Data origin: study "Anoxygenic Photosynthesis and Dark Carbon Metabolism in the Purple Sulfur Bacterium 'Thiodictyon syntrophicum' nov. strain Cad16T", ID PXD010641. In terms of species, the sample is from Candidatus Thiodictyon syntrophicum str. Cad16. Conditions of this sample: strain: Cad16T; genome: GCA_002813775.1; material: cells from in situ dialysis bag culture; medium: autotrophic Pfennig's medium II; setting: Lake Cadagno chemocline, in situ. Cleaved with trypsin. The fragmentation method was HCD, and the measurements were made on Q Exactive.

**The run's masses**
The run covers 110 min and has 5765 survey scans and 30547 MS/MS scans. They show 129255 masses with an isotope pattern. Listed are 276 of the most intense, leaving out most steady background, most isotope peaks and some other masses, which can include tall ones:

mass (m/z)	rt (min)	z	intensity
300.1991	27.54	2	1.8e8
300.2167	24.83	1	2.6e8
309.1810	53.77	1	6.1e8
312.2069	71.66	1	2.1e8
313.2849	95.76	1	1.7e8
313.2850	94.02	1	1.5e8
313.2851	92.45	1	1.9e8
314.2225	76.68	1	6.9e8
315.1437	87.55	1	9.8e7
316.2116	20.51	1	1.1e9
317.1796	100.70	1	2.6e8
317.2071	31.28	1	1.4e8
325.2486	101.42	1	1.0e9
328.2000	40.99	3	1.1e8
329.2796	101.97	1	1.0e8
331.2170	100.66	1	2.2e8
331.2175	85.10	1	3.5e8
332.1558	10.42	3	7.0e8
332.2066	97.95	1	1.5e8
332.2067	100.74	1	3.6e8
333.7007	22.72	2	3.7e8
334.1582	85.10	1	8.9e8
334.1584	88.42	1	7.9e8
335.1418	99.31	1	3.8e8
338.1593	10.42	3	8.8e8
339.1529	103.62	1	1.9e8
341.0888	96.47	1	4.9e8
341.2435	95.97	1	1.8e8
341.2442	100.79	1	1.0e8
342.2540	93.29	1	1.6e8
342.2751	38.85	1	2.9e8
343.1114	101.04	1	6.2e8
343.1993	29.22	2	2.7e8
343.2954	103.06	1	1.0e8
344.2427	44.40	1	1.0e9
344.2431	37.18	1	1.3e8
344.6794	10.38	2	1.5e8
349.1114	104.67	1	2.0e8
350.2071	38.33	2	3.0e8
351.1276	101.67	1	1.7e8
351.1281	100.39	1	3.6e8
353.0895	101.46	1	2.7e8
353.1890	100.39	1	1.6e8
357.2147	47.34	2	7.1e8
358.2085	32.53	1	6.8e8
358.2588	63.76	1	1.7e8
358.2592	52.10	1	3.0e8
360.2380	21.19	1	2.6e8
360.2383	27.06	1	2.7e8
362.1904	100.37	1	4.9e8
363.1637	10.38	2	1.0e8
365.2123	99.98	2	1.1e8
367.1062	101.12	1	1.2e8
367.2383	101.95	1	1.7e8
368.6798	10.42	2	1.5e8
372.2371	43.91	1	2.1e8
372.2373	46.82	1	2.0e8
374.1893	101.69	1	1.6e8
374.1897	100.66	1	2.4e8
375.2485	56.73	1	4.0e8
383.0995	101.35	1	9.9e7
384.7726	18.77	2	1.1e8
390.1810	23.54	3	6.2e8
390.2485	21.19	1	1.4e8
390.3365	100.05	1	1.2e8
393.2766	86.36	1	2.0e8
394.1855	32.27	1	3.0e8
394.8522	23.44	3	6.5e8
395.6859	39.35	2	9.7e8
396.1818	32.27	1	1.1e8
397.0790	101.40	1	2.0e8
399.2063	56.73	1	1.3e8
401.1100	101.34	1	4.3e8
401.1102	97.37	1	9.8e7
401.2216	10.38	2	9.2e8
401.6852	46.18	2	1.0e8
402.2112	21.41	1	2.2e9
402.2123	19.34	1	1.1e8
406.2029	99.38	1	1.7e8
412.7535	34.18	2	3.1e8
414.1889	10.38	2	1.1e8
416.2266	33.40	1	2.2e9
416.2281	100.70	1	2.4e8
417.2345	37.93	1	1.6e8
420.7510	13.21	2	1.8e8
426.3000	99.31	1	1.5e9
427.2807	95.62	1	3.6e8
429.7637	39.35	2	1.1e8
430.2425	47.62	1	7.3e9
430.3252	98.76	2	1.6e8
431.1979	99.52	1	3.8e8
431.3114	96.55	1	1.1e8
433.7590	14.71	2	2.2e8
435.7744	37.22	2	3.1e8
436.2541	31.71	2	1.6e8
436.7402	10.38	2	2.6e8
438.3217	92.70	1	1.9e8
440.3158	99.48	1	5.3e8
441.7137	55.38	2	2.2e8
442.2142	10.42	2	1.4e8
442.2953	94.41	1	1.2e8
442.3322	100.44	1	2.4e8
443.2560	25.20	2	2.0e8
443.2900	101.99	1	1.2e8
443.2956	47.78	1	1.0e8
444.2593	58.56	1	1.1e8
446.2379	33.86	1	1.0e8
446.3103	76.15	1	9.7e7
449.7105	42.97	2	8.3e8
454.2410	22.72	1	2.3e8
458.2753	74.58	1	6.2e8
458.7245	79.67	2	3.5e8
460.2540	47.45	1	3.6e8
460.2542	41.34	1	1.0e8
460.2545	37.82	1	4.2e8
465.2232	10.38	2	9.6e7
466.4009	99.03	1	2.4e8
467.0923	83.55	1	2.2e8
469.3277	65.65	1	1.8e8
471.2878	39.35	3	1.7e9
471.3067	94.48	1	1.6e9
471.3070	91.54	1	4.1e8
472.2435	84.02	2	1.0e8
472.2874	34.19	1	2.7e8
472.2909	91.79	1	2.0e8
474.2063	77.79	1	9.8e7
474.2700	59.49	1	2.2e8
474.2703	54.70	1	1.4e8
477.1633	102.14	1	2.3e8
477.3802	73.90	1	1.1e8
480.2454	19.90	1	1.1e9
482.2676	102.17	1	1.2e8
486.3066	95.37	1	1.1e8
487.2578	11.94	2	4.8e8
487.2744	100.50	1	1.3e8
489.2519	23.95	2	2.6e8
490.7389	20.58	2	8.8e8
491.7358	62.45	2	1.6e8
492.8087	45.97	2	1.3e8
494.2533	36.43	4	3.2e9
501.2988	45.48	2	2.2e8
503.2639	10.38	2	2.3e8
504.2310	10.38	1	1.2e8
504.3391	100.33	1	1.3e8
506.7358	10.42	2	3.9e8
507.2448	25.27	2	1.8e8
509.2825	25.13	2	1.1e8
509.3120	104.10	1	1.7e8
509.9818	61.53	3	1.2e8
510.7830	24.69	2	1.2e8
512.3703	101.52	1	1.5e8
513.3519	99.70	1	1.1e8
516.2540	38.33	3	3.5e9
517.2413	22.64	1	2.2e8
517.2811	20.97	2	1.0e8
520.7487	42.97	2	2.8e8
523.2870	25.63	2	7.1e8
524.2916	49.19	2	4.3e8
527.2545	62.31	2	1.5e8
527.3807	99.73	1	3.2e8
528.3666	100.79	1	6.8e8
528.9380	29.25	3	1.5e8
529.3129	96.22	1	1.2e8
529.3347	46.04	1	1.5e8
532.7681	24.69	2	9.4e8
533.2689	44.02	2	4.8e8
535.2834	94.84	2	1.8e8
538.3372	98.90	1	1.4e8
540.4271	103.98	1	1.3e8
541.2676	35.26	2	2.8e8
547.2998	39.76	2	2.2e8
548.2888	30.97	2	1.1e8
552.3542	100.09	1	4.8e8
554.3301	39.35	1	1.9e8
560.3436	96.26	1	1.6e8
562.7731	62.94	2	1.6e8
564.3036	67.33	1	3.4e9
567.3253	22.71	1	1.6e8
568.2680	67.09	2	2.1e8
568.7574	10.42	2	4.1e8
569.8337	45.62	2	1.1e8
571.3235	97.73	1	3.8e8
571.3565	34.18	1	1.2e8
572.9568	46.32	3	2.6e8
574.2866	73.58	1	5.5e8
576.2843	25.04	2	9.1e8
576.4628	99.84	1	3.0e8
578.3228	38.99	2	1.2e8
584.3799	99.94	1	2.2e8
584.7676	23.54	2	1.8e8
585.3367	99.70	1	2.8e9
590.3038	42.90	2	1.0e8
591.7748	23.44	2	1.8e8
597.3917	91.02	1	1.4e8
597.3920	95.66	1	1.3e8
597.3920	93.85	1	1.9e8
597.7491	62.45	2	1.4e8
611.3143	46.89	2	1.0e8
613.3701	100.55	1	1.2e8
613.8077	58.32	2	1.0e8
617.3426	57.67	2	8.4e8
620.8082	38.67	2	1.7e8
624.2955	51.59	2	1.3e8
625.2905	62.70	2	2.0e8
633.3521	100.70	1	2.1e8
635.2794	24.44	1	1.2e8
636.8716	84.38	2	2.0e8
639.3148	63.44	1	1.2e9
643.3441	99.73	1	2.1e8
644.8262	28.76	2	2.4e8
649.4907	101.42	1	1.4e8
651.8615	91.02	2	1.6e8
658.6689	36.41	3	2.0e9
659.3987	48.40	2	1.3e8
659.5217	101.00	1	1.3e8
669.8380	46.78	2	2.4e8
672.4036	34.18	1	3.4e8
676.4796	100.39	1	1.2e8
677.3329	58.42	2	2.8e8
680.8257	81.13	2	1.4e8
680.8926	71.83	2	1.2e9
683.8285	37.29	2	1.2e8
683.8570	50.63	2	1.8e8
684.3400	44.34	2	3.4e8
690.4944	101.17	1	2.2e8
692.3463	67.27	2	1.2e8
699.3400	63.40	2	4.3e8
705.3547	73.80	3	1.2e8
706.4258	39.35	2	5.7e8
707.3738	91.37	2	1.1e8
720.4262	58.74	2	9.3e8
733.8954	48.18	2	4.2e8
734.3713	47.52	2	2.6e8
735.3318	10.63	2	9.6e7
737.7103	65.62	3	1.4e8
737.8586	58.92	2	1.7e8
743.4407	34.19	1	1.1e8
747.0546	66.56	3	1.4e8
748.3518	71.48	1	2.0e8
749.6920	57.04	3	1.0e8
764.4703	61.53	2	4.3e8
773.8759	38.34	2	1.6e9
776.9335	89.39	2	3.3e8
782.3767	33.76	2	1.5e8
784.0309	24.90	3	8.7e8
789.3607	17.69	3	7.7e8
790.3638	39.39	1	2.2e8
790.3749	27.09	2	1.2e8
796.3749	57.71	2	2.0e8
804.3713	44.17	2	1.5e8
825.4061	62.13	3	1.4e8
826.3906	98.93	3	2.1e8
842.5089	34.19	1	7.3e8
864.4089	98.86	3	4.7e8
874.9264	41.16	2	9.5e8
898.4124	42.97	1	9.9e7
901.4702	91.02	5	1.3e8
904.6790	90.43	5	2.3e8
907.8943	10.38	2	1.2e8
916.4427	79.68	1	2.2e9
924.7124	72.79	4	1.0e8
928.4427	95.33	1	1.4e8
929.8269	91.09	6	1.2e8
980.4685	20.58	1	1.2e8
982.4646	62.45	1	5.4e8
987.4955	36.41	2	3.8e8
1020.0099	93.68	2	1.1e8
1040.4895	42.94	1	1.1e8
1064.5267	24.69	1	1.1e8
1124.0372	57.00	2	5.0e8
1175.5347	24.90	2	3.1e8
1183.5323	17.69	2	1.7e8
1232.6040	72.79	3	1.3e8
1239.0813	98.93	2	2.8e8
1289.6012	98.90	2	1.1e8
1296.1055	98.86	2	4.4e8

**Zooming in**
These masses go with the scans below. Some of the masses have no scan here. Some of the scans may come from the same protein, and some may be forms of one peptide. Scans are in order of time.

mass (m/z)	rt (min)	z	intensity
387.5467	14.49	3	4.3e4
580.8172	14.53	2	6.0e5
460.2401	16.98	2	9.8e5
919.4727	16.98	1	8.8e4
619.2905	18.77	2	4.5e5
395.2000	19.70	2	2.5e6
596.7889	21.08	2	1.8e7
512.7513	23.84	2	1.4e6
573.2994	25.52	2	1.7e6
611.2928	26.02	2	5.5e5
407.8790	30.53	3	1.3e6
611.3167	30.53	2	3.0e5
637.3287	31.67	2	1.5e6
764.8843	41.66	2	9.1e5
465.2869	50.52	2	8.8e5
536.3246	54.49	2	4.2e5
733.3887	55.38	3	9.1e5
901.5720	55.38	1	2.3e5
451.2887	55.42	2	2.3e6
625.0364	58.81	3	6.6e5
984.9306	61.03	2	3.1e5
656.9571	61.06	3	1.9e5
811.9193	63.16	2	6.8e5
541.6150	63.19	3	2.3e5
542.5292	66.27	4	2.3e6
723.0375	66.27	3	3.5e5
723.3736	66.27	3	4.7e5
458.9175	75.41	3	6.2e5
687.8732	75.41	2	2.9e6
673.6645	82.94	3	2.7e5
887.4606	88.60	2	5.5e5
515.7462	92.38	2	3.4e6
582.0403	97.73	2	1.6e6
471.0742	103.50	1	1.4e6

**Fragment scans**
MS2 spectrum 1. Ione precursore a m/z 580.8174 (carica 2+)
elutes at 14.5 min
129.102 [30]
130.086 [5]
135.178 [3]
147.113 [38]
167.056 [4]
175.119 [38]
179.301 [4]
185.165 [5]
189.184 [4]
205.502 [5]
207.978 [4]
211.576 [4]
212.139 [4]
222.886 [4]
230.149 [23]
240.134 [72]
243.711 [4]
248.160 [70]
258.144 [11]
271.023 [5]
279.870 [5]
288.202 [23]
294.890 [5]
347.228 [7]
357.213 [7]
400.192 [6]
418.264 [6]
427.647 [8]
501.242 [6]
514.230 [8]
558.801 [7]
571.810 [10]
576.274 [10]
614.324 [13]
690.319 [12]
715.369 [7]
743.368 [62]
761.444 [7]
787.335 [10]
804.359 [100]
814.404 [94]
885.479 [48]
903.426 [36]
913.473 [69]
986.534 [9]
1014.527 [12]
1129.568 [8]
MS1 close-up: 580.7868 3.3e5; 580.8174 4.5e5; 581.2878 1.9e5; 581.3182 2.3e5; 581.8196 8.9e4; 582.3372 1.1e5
Candidates:
1) RQDTIEAVTK (99%)
Protein: Band 7 protein (THSYN_15530, A0A2K8U9Y4, Candidatus Thiodictyon)
Matched peaks: {"814.404": "b7", "248.160": "y2", "913.473": "b8", "743.368": "b6", "885.479": "a8", "147.113": "y1", "129.102": "y1-H2O", "230.149": "y2-H2O", "614.324": "b5", "1014.527": "b9", "571.810": "precursor-H2O(2+)", "347.228": "y3", "715.369": "a6", "761.444": "y7", "418.264": "y4", "400.192": "b3", "501.242": "b4", "130.086": "y1-NH3"}

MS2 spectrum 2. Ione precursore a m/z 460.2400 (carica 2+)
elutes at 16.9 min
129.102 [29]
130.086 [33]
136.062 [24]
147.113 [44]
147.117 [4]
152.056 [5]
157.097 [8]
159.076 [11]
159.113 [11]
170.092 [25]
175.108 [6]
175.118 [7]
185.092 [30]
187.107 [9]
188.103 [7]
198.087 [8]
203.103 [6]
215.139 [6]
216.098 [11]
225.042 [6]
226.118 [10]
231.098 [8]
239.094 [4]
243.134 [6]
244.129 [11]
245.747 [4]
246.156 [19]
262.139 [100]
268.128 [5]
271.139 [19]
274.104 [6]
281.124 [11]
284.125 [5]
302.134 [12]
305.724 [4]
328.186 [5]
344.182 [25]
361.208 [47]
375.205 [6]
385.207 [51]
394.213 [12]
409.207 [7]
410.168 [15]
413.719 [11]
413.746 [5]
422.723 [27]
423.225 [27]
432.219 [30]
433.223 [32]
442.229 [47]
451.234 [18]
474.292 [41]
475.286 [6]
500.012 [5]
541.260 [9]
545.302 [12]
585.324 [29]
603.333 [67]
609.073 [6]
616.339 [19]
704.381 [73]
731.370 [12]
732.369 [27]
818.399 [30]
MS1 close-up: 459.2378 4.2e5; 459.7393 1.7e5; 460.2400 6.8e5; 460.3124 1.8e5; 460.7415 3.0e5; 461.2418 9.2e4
Candidates:
1) GGTTELVDK (99%)
Protein: ATP-dependent RNA helicase DeaD (deaD, A0A2K8UFI2, Candidatus Thiodictyon)
Matched peaks: {"262.139": "y2", "704.381": "y6", "603.333": "y5", "361.208": "y3", "147.113": "y1", "474.292": "y4", "130.086": "y1-NH3", "185.092": "internal TT-H2O", "585.324": "y5-H2O", "129.102": "y1-H2O", "422.723": "y8-H2O(2+)", "423.225": "y8-H2O(2+)+i", "344.182": "y3-NH3", "451.234": "precursor-H2O(2+)", "394.213": "y7-H2O(2+)", "159.076": "internal GT", "216.098": "b3", "244.129": "y2-H2O", "541.260": "b6-H2O", "231.098": "internal TE", "198.087": "b3-H2O", "188.103": "a3", "215.139": "internal EL-CO", "203.103": "internal TT", "243.134": "internal EL", "175.108": "internal TT-CO", "328.186": "internal LVD"}

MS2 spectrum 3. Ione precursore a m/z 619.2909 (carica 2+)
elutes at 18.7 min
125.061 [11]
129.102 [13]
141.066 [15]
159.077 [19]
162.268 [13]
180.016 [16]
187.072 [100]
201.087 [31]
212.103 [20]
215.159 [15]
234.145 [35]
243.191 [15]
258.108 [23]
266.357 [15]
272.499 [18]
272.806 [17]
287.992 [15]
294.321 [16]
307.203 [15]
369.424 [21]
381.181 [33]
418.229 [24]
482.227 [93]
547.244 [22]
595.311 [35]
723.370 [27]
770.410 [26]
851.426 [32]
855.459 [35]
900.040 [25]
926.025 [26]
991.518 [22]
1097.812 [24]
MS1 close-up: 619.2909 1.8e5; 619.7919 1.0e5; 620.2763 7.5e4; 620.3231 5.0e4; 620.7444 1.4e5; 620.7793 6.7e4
Candidates:
1) ADAEQQITM[+15.9949]SK (99%)
Protein: Band 7 protein (THSYN_15530, A0A2K8U9Y4, Candidatus Thiodictyon)
Matched peaks: {"187.072": "b2", "482.227": "y4", "234.145": "y2", "595.311": "y5", "381.181": "y3", "851.426": "y7", "201.087": "internal AE", "723.370": "y6", "418.229": "y4-CH4SO", "258.108": "b3", "159.077": "a2", "129.102": "y1-H2O"}

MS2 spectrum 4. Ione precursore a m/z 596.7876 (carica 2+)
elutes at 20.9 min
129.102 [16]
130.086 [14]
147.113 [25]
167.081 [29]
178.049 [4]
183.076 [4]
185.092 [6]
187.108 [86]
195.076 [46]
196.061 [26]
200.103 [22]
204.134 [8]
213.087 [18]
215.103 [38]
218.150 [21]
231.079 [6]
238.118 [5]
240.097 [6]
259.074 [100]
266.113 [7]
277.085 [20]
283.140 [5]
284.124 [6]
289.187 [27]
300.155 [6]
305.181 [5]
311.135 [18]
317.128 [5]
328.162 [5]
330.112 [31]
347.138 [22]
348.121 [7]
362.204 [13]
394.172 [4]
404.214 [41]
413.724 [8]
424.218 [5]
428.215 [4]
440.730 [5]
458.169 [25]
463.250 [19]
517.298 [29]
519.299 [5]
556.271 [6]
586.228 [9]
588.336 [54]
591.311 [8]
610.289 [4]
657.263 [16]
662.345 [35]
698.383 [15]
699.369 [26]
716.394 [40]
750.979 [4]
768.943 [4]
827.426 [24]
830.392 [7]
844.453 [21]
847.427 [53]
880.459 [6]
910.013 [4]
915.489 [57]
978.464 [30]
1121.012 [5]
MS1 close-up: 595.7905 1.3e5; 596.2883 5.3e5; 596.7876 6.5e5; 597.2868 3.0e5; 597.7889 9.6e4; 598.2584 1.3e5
Candidates:
1) DVMGQAQTGTGK (99%)
Protein: ATP-dependent RNA helicase DeaD (deaD, A0A2K8UFI2, Candidatus Thiodictyon)
Matched peaks: {"187.108": "a2", "847.427": "y9", "215.103": "b2", "662.345": "y7", "978.464": "y10", "147.113": "y1", "463.250": "y5", "129.102": "y1-H2O", "130.086": "y1-NH3", "362.204": "y4", "204.134": "y2", "591.311": "y6", "830.392": "y9-NH3", "305.181": "y3", "317.128": "internal MGQ", "328.162": "internal QAQ", "424.218": "y9(2+)"}
Probably mixed in: EM[+15.9949]AQQALDAAK, 2+, precursor 596.29. Ions: y2 218.150, b2 277.085, y3 289.187, b3 348.121, y4 404.214, y5 517.298, y6 588.336, y7 716.394, y8 844.453, y9 915.489

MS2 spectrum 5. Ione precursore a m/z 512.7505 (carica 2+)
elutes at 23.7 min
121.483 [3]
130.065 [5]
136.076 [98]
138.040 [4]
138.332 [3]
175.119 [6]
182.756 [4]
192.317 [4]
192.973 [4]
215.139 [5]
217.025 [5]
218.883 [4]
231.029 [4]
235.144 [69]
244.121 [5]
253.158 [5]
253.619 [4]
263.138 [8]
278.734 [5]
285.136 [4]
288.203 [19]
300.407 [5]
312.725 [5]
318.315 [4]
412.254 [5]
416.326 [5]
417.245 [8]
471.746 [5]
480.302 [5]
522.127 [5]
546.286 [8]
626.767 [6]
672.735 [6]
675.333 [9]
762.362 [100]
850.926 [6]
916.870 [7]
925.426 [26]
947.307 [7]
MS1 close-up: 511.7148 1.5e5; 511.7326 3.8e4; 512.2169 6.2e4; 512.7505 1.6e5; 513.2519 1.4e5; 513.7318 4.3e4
Candidates:
1) VYSEEEIR (99%)
Protein: 4a-hydroxytetrahydrobiopterin dehydratase (THSYN_31700, A0A2K8UIV0, Candidatus Thiodictyon)
Matched peaks: {"762.362": "y6", "136.076": "imm(Y)", "235.144": "a2", "925.426": "y7", "288.203": "y2", "675.333": "y5", "546.286": "y4", "417.245": "y3", "263.138": "b2", "175.119": "y1"}

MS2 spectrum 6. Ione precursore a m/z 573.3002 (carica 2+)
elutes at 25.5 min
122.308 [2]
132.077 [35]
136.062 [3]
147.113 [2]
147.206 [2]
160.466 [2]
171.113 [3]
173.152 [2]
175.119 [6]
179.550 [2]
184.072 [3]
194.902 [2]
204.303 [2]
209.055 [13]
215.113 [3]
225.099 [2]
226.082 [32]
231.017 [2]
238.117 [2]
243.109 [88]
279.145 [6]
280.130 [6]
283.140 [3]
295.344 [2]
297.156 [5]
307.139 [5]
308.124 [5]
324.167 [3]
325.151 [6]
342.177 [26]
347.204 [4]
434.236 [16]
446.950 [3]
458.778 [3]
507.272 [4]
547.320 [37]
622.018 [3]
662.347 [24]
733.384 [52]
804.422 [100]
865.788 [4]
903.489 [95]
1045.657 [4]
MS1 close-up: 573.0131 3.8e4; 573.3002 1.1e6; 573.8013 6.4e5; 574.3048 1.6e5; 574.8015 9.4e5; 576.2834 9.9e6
Candidates:
1) NQVAADISTAR (99%)
Protein: Band 7 protein (THSYN_15530, A0A2K8U9Y4, Candidatus Thiodictyon)
Matched peaks: {"804.422": "y8", "903.489": "y9", "243.109": "b2", "733.384": "y7", "547.320": "y5", "226.082": "b2-NH3", "342.177": "b3", "662.347": "y6", "434.236": "y4", "325.151": "b3-NH3", "175.119": "y1", "507.272": "y10-H2O(2+)", "347.204": "y3", "324.167": "b3-H2O", "171.113": "internal VA", "215.113": "a2", "225.099": "b2-H2O"}

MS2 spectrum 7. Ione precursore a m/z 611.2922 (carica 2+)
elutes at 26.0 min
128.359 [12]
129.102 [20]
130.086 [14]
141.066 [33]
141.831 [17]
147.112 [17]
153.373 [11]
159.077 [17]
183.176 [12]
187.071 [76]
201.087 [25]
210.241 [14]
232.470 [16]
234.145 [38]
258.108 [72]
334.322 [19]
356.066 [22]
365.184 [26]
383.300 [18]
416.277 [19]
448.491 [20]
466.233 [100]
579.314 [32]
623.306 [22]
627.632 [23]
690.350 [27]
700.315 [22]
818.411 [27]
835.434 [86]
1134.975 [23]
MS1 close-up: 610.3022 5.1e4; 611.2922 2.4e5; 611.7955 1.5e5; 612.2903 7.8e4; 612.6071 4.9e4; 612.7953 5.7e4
Compared with scan 3, the neutral mass is about 16.00 Da lighter. Recurring here: that scan's b2, b3 and y2. Moved by the same mass: that scan's y3 to 365.184, y4 to 466.233, y5 to 579.314, y7 to 835.434.
Candidates:
1) ADAEQQITMSK (99%)
Protein: Band 7 protein (THSYN_15530, A0A2K8U9Y4, Candidatus Thiodictyon)
Matched peaks: {"466.233": "y4", "835.434": "y7", "187.071": "b2", "258.108": "b3", "234.145": "y2", "579.314": "y5", "690.350": "y6-NH3", "818.411": "y7-NH3", "365.184": "y3", "201.087": "internal AE", "129.102": "y1-H2O", "159.077": "a2", "147.112": "y1", "130.086": "y1-NH3"}

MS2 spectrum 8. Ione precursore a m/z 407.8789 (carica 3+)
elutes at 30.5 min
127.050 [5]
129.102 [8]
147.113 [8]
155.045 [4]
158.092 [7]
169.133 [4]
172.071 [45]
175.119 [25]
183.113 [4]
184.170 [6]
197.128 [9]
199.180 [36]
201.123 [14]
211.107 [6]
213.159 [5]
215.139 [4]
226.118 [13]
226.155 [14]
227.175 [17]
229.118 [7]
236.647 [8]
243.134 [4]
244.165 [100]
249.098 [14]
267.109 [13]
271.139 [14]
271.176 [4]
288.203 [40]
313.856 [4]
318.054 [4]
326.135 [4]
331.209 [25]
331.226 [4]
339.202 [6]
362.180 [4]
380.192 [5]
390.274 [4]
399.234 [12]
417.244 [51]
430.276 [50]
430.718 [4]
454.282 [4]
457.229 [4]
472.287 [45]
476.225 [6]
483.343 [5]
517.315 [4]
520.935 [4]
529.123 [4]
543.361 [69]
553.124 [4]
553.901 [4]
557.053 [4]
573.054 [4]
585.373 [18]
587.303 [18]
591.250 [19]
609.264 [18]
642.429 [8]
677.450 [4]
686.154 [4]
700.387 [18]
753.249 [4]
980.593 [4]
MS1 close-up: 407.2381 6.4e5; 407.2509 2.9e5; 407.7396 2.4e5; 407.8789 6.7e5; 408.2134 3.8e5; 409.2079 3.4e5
Candidates:
1) EHLNDPVEIR (99%)
Protein: ATP-dependent RNA helicase DeaD (deaD, A0A2K8UFI2, Candidatus Thiodictyon)
Matched peaks: {"417.244": "y3", "288.203": "y2", "175.119": "y1", "591.250": "b5-H2O", "609.264": "b5", "249.098": "b2-H2O", "267.109": "b2", "399.234": "y3-H2O", "158.092": "y1-NH3", "476.225": "b4-H2O", "380.192": "b3", "362.180": "b3-H2O", "271.176": "y2-NH3"}

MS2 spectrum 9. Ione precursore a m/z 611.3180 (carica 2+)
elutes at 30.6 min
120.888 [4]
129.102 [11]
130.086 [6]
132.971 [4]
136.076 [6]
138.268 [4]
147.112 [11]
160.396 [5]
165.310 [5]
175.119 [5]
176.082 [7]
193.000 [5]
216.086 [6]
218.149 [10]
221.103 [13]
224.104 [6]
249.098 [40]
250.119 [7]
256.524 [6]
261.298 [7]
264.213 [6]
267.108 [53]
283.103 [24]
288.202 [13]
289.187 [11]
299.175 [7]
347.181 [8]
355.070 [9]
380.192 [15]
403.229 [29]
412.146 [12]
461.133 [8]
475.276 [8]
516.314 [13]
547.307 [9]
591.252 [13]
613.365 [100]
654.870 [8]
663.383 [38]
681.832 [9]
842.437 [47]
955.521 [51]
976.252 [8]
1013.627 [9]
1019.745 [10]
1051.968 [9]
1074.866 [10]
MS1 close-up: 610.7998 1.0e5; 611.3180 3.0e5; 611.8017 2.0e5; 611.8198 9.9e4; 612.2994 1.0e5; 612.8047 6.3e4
Same neutral mass as scan 8, at another charge and at about the same time. Recurring here: scan 8's b2, b3, y1 and y2.
Candidates:
1) EHLNDPVEIR (99%)
Protein: ATP-dependent RNA helicase DeaD (deaD, A0A2K8UFI2, Candidatus Thiodictyon)
Matched peaks: {"613.365": "y5", "267.108": "b2", "955.521": "y8", "842.437": "y7", "249.098": "b2-H2O", "380.192": "b3", "516.314": "y4", "288.202": "y2", "591.252": "b5-H2O", "175.119": "y1"}

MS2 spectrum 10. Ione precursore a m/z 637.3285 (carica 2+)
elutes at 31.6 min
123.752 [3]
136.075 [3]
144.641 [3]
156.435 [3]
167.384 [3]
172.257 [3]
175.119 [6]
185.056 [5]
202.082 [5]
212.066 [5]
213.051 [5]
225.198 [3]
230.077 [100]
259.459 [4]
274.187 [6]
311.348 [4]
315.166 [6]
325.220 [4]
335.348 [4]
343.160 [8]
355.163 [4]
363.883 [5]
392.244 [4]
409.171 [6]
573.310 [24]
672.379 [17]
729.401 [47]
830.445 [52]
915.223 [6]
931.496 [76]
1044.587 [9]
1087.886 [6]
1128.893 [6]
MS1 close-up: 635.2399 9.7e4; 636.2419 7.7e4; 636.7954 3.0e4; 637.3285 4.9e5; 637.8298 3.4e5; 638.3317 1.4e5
Candidates:
1) DNLTTGVNGQVR (99%)
Protein: Band 7 protein (THSYN_15530, A0A2K8U9Y4, Candidatus Thiodictyon)
Matched peaks: {"230.077": "b2", "931.496": "y9", "830.445": "y8", "729.401": "y7", "573.310": "y5", "672.379": "y6", "1044.587": "y10", "343.160": "b3", "315.166": "a3", "274.187": "y2", "175.119": "y1", "212.066": "b2-H2O", "202.082": "a2", "213.051": "b2-NH3"}

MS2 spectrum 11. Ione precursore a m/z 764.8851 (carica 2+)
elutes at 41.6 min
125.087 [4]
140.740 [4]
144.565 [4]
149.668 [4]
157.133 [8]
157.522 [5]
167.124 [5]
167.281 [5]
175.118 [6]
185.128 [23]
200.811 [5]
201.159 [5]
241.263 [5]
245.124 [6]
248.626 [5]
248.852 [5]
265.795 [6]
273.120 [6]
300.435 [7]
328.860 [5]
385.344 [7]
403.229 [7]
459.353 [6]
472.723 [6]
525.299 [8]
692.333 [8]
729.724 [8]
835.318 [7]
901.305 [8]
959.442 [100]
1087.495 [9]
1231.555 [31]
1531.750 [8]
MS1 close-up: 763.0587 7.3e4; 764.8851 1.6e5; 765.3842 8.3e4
Candidates:
1) ALLGSGAPETNDEVR (90%)
Protein: Thiosulfate oxidation carrier protein SoxY (THSYN_09010, A0A2K8U654, Candidatus Thiodictyon)
Matched peaks: {"959.442": "y8", "1231.555": "y12", "185.128": "b2", "1087.495": "y10", "157.133": "a2", "403.229": "y3", "175.118": "y1", "273.120": "internal GSGA"}

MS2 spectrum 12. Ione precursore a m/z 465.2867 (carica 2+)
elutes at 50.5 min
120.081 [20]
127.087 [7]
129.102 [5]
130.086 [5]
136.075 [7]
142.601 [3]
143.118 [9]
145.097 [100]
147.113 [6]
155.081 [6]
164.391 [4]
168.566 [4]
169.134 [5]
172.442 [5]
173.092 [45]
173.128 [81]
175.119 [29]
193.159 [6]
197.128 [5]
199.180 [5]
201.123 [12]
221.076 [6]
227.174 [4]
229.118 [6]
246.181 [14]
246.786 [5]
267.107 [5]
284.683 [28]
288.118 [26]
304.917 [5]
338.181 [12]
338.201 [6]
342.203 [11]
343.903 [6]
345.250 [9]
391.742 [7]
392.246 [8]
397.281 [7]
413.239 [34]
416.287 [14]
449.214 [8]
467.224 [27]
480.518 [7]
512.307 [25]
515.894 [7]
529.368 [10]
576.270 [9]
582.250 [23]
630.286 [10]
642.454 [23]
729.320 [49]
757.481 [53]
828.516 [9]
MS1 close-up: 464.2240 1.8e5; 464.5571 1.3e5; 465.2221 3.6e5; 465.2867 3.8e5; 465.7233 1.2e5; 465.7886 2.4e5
Candidates:
1) TADLIAVVK (99%)
Protein: Thiosulfate oxidation carrier protein SoxY (THSYN_09010, A0A2K8U654, Candidatus Thiodictyon)
Matched peaks: {"145.097": "a2", "757.481": "y7", "173.092": "b2", "413.239": "internal ADLI", "288.118": "b3", "642.454": "y6", "416.287": "y4", "246.181": "y2", "342.203": "internal DLI", "529.368": "y5", "345.250": "y3", "828.516": "y8", "397.281": "internal LIAV", "155.081": "b2-H2O", "147.113": "y1", "130.086": "y1-NH3", "129.102": "y1-H2O"}

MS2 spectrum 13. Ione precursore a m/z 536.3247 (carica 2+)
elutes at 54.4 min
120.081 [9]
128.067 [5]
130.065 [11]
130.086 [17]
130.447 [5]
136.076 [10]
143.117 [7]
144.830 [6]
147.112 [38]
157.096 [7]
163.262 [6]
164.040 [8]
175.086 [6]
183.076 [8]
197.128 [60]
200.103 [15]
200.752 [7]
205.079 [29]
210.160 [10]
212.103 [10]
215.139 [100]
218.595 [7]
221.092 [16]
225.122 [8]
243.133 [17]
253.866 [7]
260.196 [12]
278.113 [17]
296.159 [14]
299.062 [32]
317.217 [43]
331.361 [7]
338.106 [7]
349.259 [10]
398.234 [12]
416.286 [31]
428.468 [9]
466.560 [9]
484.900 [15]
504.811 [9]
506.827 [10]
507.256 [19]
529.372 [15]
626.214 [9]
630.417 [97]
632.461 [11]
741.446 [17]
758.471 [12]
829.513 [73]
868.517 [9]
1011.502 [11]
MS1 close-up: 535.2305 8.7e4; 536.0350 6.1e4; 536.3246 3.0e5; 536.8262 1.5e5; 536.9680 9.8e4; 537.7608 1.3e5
Candidates:
1) ELAQTLVGIK (99%)
Protein: Band 7 protein (THSYN_15530, A0A2K8U9Y4, Candidatus Thiodictyon)
Matched peaks: {"215.139": "a2", "630.417": "y6", "829.513": "y8", "317.217": "y3", "147.112": "y1", "416.286": "y4", "130.086": "y1-NH3", "741.446": "y7-NH3", "243.133": "b2", "200.103": "internal AQ", "529.372": "y5", "296.159": "b3-H2O", "260.196": "y2", "758.471": "y7", "225.122": "b2-H2O", "157.096": "internal VG"}

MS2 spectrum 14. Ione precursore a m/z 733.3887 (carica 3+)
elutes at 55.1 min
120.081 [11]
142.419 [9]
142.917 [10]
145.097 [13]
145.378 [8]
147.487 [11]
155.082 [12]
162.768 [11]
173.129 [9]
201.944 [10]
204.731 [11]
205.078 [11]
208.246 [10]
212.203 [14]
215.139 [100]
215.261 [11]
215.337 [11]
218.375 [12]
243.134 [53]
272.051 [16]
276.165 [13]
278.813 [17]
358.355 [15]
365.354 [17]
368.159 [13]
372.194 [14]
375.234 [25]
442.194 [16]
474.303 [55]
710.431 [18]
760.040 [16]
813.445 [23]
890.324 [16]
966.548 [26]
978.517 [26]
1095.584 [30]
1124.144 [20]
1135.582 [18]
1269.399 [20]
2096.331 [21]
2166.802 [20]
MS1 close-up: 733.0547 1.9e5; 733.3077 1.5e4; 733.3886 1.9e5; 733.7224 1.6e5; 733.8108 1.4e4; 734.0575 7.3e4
Candidates:
1) IESATATVDTIEQQHVVVTR via the M+1 peak (90%)
Protein: ATP-dependent RNA helicase DeaD (deaD, A0A2K8UFI2, Candidatus Thiodictyon)
Matched peaks: {"215.139": "a2", "474.303": "y4", "243.134": "b2", "1095.584": "y9", "966.548": "y8", "375.234": "y3", "710.431": "y6", "276.165": "y2"}

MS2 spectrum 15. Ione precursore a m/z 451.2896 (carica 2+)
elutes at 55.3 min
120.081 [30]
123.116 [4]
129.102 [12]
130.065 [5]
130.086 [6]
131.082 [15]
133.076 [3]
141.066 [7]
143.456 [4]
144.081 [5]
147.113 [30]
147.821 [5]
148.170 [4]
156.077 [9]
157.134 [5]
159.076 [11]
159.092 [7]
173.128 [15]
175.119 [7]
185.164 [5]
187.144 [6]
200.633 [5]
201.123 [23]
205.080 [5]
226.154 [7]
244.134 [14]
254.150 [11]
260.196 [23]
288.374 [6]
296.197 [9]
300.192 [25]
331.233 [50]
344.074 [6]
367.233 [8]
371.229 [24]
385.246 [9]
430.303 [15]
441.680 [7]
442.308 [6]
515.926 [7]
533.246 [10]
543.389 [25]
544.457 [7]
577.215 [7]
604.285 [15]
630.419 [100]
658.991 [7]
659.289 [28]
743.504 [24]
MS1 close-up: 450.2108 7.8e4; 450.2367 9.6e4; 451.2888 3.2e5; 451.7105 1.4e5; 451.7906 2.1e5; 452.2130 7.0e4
Candidates:
1) GTLSLVALK (99%)
Protein: ATP-dependent RNA helicase DeaD (deaD, A0A2K8UFI2, Candidatus Thiodictyon)
Matched peaks: {"630.419": "y6", "331.233": "y3", "147.113": "y1", "300.192": "internal SLV", "543.389": "y5", "371.229": "internal SLVA", "743.504": "y7", "260.196": "y2", "201.123": "internal LS", "173.128": "internal LS-CO", "131.082": "a2", "430.303": "y4", "129.102": "y1-H2O", "254.150": "b3-H2O", "159.076": "b2", "141.066": "b2-H2O", "130.086": "y1-NH3"}

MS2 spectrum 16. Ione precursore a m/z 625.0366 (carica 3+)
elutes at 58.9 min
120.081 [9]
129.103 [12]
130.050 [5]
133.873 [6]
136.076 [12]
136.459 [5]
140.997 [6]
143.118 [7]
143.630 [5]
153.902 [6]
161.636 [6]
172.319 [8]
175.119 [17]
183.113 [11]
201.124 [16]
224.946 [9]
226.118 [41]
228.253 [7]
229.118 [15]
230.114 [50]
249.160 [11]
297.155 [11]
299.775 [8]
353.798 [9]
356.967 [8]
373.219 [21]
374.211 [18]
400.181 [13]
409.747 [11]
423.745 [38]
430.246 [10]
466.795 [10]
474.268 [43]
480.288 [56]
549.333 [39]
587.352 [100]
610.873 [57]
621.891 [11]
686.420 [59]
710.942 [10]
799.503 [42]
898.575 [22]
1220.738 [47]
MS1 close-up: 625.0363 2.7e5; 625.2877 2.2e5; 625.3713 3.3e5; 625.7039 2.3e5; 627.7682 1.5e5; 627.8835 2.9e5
Candidates:
1) LDPQAKPPQVLVLTPTR (99%)
Protein: ATP-dependent RNA helicase DeaD (deaD, A0A2K8UFI2, Candidatus Thiodictyon)
Matched peaks: {"587.352": "y5", "686.420": "y6", "610.873": "y11(2+)", "1220.738": "y11", "474.268": "y4", "799.503": "y7", "226.118": "internal PQ", "898.575": "y8", "373.219": "y3", "175.119": "y1", "201.124": "a2", "229.118": "b2", "297.155": "internal PQA"}

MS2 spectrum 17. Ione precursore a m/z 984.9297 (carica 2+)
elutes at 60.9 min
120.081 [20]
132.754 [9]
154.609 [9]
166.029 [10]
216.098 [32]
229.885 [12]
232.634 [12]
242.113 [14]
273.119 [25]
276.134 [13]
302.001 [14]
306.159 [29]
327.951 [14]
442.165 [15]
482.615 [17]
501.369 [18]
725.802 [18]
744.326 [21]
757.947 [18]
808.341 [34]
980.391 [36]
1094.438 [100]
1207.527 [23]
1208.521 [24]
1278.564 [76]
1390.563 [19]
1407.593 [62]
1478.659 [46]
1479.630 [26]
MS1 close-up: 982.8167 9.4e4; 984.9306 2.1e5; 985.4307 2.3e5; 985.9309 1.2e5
Candidates:
1) SQGFAAEALNGDMNQEMR (99%)
Protein: ATP-dependent RNA helicase DeaD (deaD, A0A2K8UFI2, Candidatus Thiodictyon)
Matched peaks: {"1094.438": "y9", "1278.564": "y11", "1407.593": "y12", "1478.659": "y13", "980.391": "y8", "808.341": "y6", "216.098": "b2", "306.159": "y2", "273.119": "b3", "1208.521": "y10+i", "1207.527": "y10", "744.326": "b8-H2O", "120.081": "imm(F)", "1390.563": "y12-NH3", "276.134": "internal GFA"}

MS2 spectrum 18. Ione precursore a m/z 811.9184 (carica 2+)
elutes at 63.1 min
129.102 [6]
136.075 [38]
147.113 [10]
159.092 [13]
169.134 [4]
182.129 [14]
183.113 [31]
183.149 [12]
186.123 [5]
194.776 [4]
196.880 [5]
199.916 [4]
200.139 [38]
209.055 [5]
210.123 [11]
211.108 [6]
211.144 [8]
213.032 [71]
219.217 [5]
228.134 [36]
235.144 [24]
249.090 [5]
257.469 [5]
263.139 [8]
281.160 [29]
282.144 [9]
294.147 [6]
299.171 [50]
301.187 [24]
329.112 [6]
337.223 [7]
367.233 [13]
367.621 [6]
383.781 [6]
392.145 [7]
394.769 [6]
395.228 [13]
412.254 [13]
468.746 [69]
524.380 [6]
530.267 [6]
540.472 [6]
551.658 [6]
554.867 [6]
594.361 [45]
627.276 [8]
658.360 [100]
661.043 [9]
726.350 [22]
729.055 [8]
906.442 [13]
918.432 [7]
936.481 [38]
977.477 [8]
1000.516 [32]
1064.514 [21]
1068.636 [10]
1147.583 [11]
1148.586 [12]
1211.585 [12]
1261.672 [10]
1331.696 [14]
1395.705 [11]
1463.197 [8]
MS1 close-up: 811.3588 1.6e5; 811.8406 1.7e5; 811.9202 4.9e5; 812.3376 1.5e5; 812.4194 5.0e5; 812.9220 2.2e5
Candidates:
1) QVALFSATM[+15.9949]PPGIM[+15.9949]K (99%)
Protein: ATP-dependent RNA helicase DeaD (deaD, A0A2K8UFI2, Candidatus Thiodictyon)
Matched peaks: {"658.360": "y6", "299.171": "b3", "594.361": "y6-CH4SO", "200.139": "a2", "228.134": "b2", "1000.516": "y10-CH4SO", "281.160": "b3-H2O", "1064.514": "y10", "1331.696": "y13-CH4SO", "395.228": "b4-NH3", "906.442": "y8", "412.254": "b4", "1211.585": "y11", "1148.586": "y11-CH4SO+i", "1395.705": "y13", "1147.583": "y11-CH4SO", "210.123": "b2-H2O", "147.113": "y1", "282.144": "b3-NH3", "977.477": "y9", "129.102": "y1-H2O", "294.147": "y2", "211.108": "b2-NH3"}

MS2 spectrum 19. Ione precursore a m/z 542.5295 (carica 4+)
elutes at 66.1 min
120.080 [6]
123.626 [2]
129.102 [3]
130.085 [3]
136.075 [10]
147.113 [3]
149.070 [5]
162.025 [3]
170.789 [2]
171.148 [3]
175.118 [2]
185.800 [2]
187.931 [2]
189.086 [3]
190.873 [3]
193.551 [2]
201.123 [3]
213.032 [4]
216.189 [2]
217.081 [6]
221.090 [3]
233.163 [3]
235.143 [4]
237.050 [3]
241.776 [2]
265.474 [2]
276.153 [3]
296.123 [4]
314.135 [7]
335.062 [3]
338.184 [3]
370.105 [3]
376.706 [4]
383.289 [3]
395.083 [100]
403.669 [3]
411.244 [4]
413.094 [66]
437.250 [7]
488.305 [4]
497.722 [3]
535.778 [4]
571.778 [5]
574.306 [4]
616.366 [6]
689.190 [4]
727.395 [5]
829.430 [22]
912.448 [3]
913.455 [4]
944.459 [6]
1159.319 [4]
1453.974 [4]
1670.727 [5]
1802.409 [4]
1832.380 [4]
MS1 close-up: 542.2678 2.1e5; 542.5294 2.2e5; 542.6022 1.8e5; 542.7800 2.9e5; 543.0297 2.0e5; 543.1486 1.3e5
Candidates:
1) ISHVVNFDIPTDPSAYVHR (99%)
Protein: ATP-dependent RNA helicase DeaD (deaD, A0A2K8UFI2, Candidatus Thiodictyon)
Matched peaks: {"829.430": "y7", "136.075": "imm(Y)", "437.250": "b4", "120.080": "imm(F)", "944.459": "y8", "571.778": "y10(2+)", "411.244": "y3", "574.306": "y4", "338.184": "b3", "912.448": "b8", "201.123": "b2", "175.118": "y1"}

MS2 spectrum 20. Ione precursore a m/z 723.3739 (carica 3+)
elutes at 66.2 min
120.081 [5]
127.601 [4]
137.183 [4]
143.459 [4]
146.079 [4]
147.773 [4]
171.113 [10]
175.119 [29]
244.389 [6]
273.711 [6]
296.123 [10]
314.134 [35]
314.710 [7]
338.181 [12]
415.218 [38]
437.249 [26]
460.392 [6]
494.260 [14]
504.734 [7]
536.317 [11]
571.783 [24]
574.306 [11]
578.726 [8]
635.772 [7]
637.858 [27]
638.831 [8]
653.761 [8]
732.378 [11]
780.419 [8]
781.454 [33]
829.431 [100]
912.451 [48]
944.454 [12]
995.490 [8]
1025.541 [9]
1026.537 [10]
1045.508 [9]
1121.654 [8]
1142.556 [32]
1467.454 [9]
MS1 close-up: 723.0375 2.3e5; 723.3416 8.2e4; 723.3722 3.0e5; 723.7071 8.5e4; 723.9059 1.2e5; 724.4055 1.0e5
Candidates:
1) ISHVVNFDIPTDPSAYVHR via the M+1 peak (99%)
Protein: ATP-dependent RNA helicase DeaD (deaD, A0A2K8UFI2, Candidatus Thiodictyon)
Matched peaks: {"829.431": "y7", "912.451": "b8", "415.218": "y7(2+)", "314.134": "internal PTD", "1142.556": "y10", "175.119": "y1", "437.249": "b4", "571.783": "y10(2+)", "944.454": "y8", "338.181": "b3", "536.317": "b5", "732.378": "y6", "574.306": "y4", "296.123": "internal PTD-H2O", "1026.537": "b9+i", "1025.541": "b9", "1045.508": "y9", "120.081": "imm(F)"}

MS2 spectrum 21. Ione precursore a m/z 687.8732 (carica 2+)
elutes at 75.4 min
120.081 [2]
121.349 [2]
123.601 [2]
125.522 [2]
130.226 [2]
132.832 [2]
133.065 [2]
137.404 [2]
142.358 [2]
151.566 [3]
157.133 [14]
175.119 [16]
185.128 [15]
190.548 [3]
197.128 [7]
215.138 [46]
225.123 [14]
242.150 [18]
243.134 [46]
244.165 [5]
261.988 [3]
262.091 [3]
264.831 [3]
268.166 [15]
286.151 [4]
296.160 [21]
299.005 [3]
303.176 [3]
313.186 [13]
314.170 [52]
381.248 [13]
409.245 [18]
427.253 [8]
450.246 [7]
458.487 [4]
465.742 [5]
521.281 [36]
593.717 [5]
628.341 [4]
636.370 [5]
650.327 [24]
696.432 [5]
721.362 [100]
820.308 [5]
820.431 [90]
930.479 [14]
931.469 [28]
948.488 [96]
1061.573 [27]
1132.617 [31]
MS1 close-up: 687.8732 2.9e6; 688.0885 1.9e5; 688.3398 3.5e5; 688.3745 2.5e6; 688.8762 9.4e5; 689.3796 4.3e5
Candidates:
1) ELALQVAEAFQR (99%)
Protein: ATP-dependent RNA helicase DeaD (deaD, A0A2K8UFI2, Candidatus Thiodictyon)
Matched peaks: {"721.362": "y6", "948.488": "y8", "820.431": "y7", "314.170": "b3", "243.134": "b2", "215.138": "a2", "521.281": "y4", "1132.617": "y10", "931.469": "y8-NH3", "1061.573": "y9", "650.327": "y5", "296.160": "b3-H2O", "409.245": "b4-H2O", "242.150": "internal LQ", "175.119": "y1", "185.128": "internal LA", "930.479": "y8-H2O", "157.133": "internal LA-CO", "225.123": "b2-H2O", "313.186": "internal ALQ", "427.253": "b4", "450.246": "y3", "465.742": "y8-H2O(2+)", "636.370": "b6-H2O", "286.151": "y2-NH3", "303.176": "y2", "120.081": "imm(F)"}

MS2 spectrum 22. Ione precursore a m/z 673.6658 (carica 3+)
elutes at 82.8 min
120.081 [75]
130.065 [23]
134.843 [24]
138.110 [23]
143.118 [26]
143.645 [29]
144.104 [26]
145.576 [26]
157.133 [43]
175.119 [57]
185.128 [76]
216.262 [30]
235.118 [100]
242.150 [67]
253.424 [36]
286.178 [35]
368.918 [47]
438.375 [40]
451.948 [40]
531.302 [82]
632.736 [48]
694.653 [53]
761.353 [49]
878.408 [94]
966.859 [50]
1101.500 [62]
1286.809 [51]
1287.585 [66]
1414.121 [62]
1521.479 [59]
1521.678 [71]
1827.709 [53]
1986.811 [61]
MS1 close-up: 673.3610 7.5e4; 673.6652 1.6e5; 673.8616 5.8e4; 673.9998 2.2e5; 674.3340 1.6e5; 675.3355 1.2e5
Candidates:
1) IAAELPHWYYEDGWLR (90%)
Protein: 4a-hydroxytetrahydrobiopterin dehydratase (THSYN_31700, A0A2K8UIV0, Candidatus Thiodictyon)
Matched peaks: {"531.302": "y4", "185.128": "b2", "1521.678": "y11", "1287.585": "y9", "1101.500": "y8", "175.119": "y1", "761.353": "y11(2+)", "157.133": "a2"}

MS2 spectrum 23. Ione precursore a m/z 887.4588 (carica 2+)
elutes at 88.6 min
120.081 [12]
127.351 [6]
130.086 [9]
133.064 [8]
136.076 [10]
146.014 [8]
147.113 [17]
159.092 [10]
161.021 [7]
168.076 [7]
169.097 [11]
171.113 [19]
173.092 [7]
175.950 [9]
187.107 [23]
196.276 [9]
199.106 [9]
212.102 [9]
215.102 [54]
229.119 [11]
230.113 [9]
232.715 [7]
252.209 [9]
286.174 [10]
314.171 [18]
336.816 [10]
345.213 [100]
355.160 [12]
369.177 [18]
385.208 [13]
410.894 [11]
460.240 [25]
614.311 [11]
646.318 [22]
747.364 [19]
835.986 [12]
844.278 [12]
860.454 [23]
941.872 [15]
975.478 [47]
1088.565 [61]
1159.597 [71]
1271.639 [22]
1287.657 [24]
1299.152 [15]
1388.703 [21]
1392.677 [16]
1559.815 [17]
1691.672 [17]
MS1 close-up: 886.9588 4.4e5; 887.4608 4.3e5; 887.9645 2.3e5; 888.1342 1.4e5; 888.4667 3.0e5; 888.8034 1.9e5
Candidates:
1) VDVATQALDLTWDPTK via the M+1 peak (99%)
Protein: Band 7 protein (THSYN_15530, A0A2K8U9Y4, Candidatus Thiodictyon)
Matched peaks: {"345.213": "y3", "1159.597": "y10", "1088.565": "y9", "215.102": "b2", "975.478": "y8", "460.240": "y4", "1287.657": "y11", "860.454": "y7", "187.107": "a2", "646.318": "y5", "1388.703": "y12", "747.364": "y6", "171.113": "internal VA", "314.171": "b3", "147.113": "y1", "385.208": "b4", "614.311": "b6", "229.119": "internal LD", "159.092": "imm(W)", "286.174": "a3", "212.102": "internal TQ-H2O", "130.086": "y1-NH3", "199.106": "internal PT", "230.113": "internal TQ", "173.092": "internal AT"}

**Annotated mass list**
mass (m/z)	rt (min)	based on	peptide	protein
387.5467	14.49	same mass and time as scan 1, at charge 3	RQDTIEAVTK	Band 7 protein (A0A2K8U9Y4)
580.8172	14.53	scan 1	RQDTIEAVTK	Band 7 protein (A0A2K8U9Y4)
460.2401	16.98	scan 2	GGTTELVDK	deaD
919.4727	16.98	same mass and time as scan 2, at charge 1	GGTTELVDK	deaD
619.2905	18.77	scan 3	ADAEQQITM[+15.9949]SK	Band 7 protein (A0A2K8U9Y4)
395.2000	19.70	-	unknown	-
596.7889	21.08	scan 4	DVMGQAQTGTGK	deaD
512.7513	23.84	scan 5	VYSEEEIR	4a-hydroxytetrahydrobiopterin dehydratase (A0A2K8UIV0)
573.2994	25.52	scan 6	NQVAADISTAR	Band 7 protein (A0A2K8U9Y4)
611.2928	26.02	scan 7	ADAEQQITMSK	Band 7 protein (A0A2K8U9Y4)
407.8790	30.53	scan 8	EHLNDPVEIR	deaD
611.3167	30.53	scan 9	EHLNDPVEIR	deaD
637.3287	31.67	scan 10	DNLTTGVNGQVR	Band 7 protein (A0A2K8U9Y4)
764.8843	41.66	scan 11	ALLGSGAPETNDEVR	Thiosulfate oxidation carrier protein SoxY (A0A2K8U654)
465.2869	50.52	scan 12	TADLIAVVK	Thiosulfate oxidation carrier protein SoxY (A0A2K8U654)
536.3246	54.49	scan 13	ELAQTLVGIK	Band 7 protein (A0A2K8U9Y4)
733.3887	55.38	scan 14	IESATATVDTIEQQHVVVTR via the M+1 peak	deaD
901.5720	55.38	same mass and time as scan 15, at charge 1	GTLSLVALK	deaD
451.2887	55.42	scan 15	GTLSLVALK	deaD
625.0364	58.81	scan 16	LDPQAKPPQVLVLTPTR	deaD
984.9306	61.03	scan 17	SQGFAAEALNGDMNQEMR	deaD
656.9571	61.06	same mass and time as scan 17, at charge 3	SQGFAAEALNGDMNQEMR	deaD
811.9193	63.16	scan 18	QVALFSATM[+15.9949]PPGIM[+15.9949]K	deaD
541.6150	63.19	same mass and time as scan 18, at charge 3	QVALFSATM[+15.9949]PPGIM[+15.9949]K	deaD
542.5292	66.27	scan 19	ISHVVNFDIPTDPSAYVHR	deaD
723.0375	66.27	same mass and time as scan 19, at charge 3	ISHVVNFDIPTDPSAYVHR	deaD
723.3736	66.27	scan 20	ISHVVNFDIPTDPSAYVHR via the M+1 peak	deaD
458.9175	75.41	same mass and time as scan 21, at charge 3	ELALQVAEAFQR	deaD
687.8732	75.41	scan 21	ELALQVAEAFQR	deaD
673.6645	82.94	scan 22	IAAELPHWYYEDGWLR	4a-hydroxytetrahydrobiopterin dehydratase (A0A2K8UIV0)
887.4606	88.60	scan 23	VDVATQALDLTWDPTK via the M+1 peak	Band 7 protein (A0A2K8U9Y4)
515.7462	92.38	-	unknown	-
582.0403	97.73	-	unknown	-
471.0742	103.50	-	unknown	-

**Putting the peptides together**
- Scans 1, 3, 6, 7, 10, 13 and 23: 6 peptides of Band 7 protein (THSYN_15530, A0A2K8U9Y4, Candidatus Thiodictyon). These scans cover residues 86-123, 256-277 and 296-305 of its 343 residues.
- Scans 2, 4, 8, 9, 14, 15, 16, 17, 18, 19, 20 and 21: 10 peptides of ATP-dependent RNA helicase DeaD (deaD, A0A2K8UFI2, Candidatus Thiodictyon). These scans cover residues 154-165, 177-205, 252-260, 291-305, 309-338, 365-373, 376-393 and 423-441 of its 902 residues.
- Scans 5 and 22: 2 peptides of 4a-hydroxytetrahydrobiopterin dehydratase (THSYN_31700, A0A2K8UIV0, Candidatus Thiodictyon). These scans cover residues 6-13 and 16-31 of its 121 residues.
- Scans 11 and 12: 2 peptides of Thiosulfate oxidation carrier protein SoxY (THSYN_09010, A0A2K8U654, Candidatus Thiodictyon). These scans cover residues 50-64 and 125-133 of its 154 residues.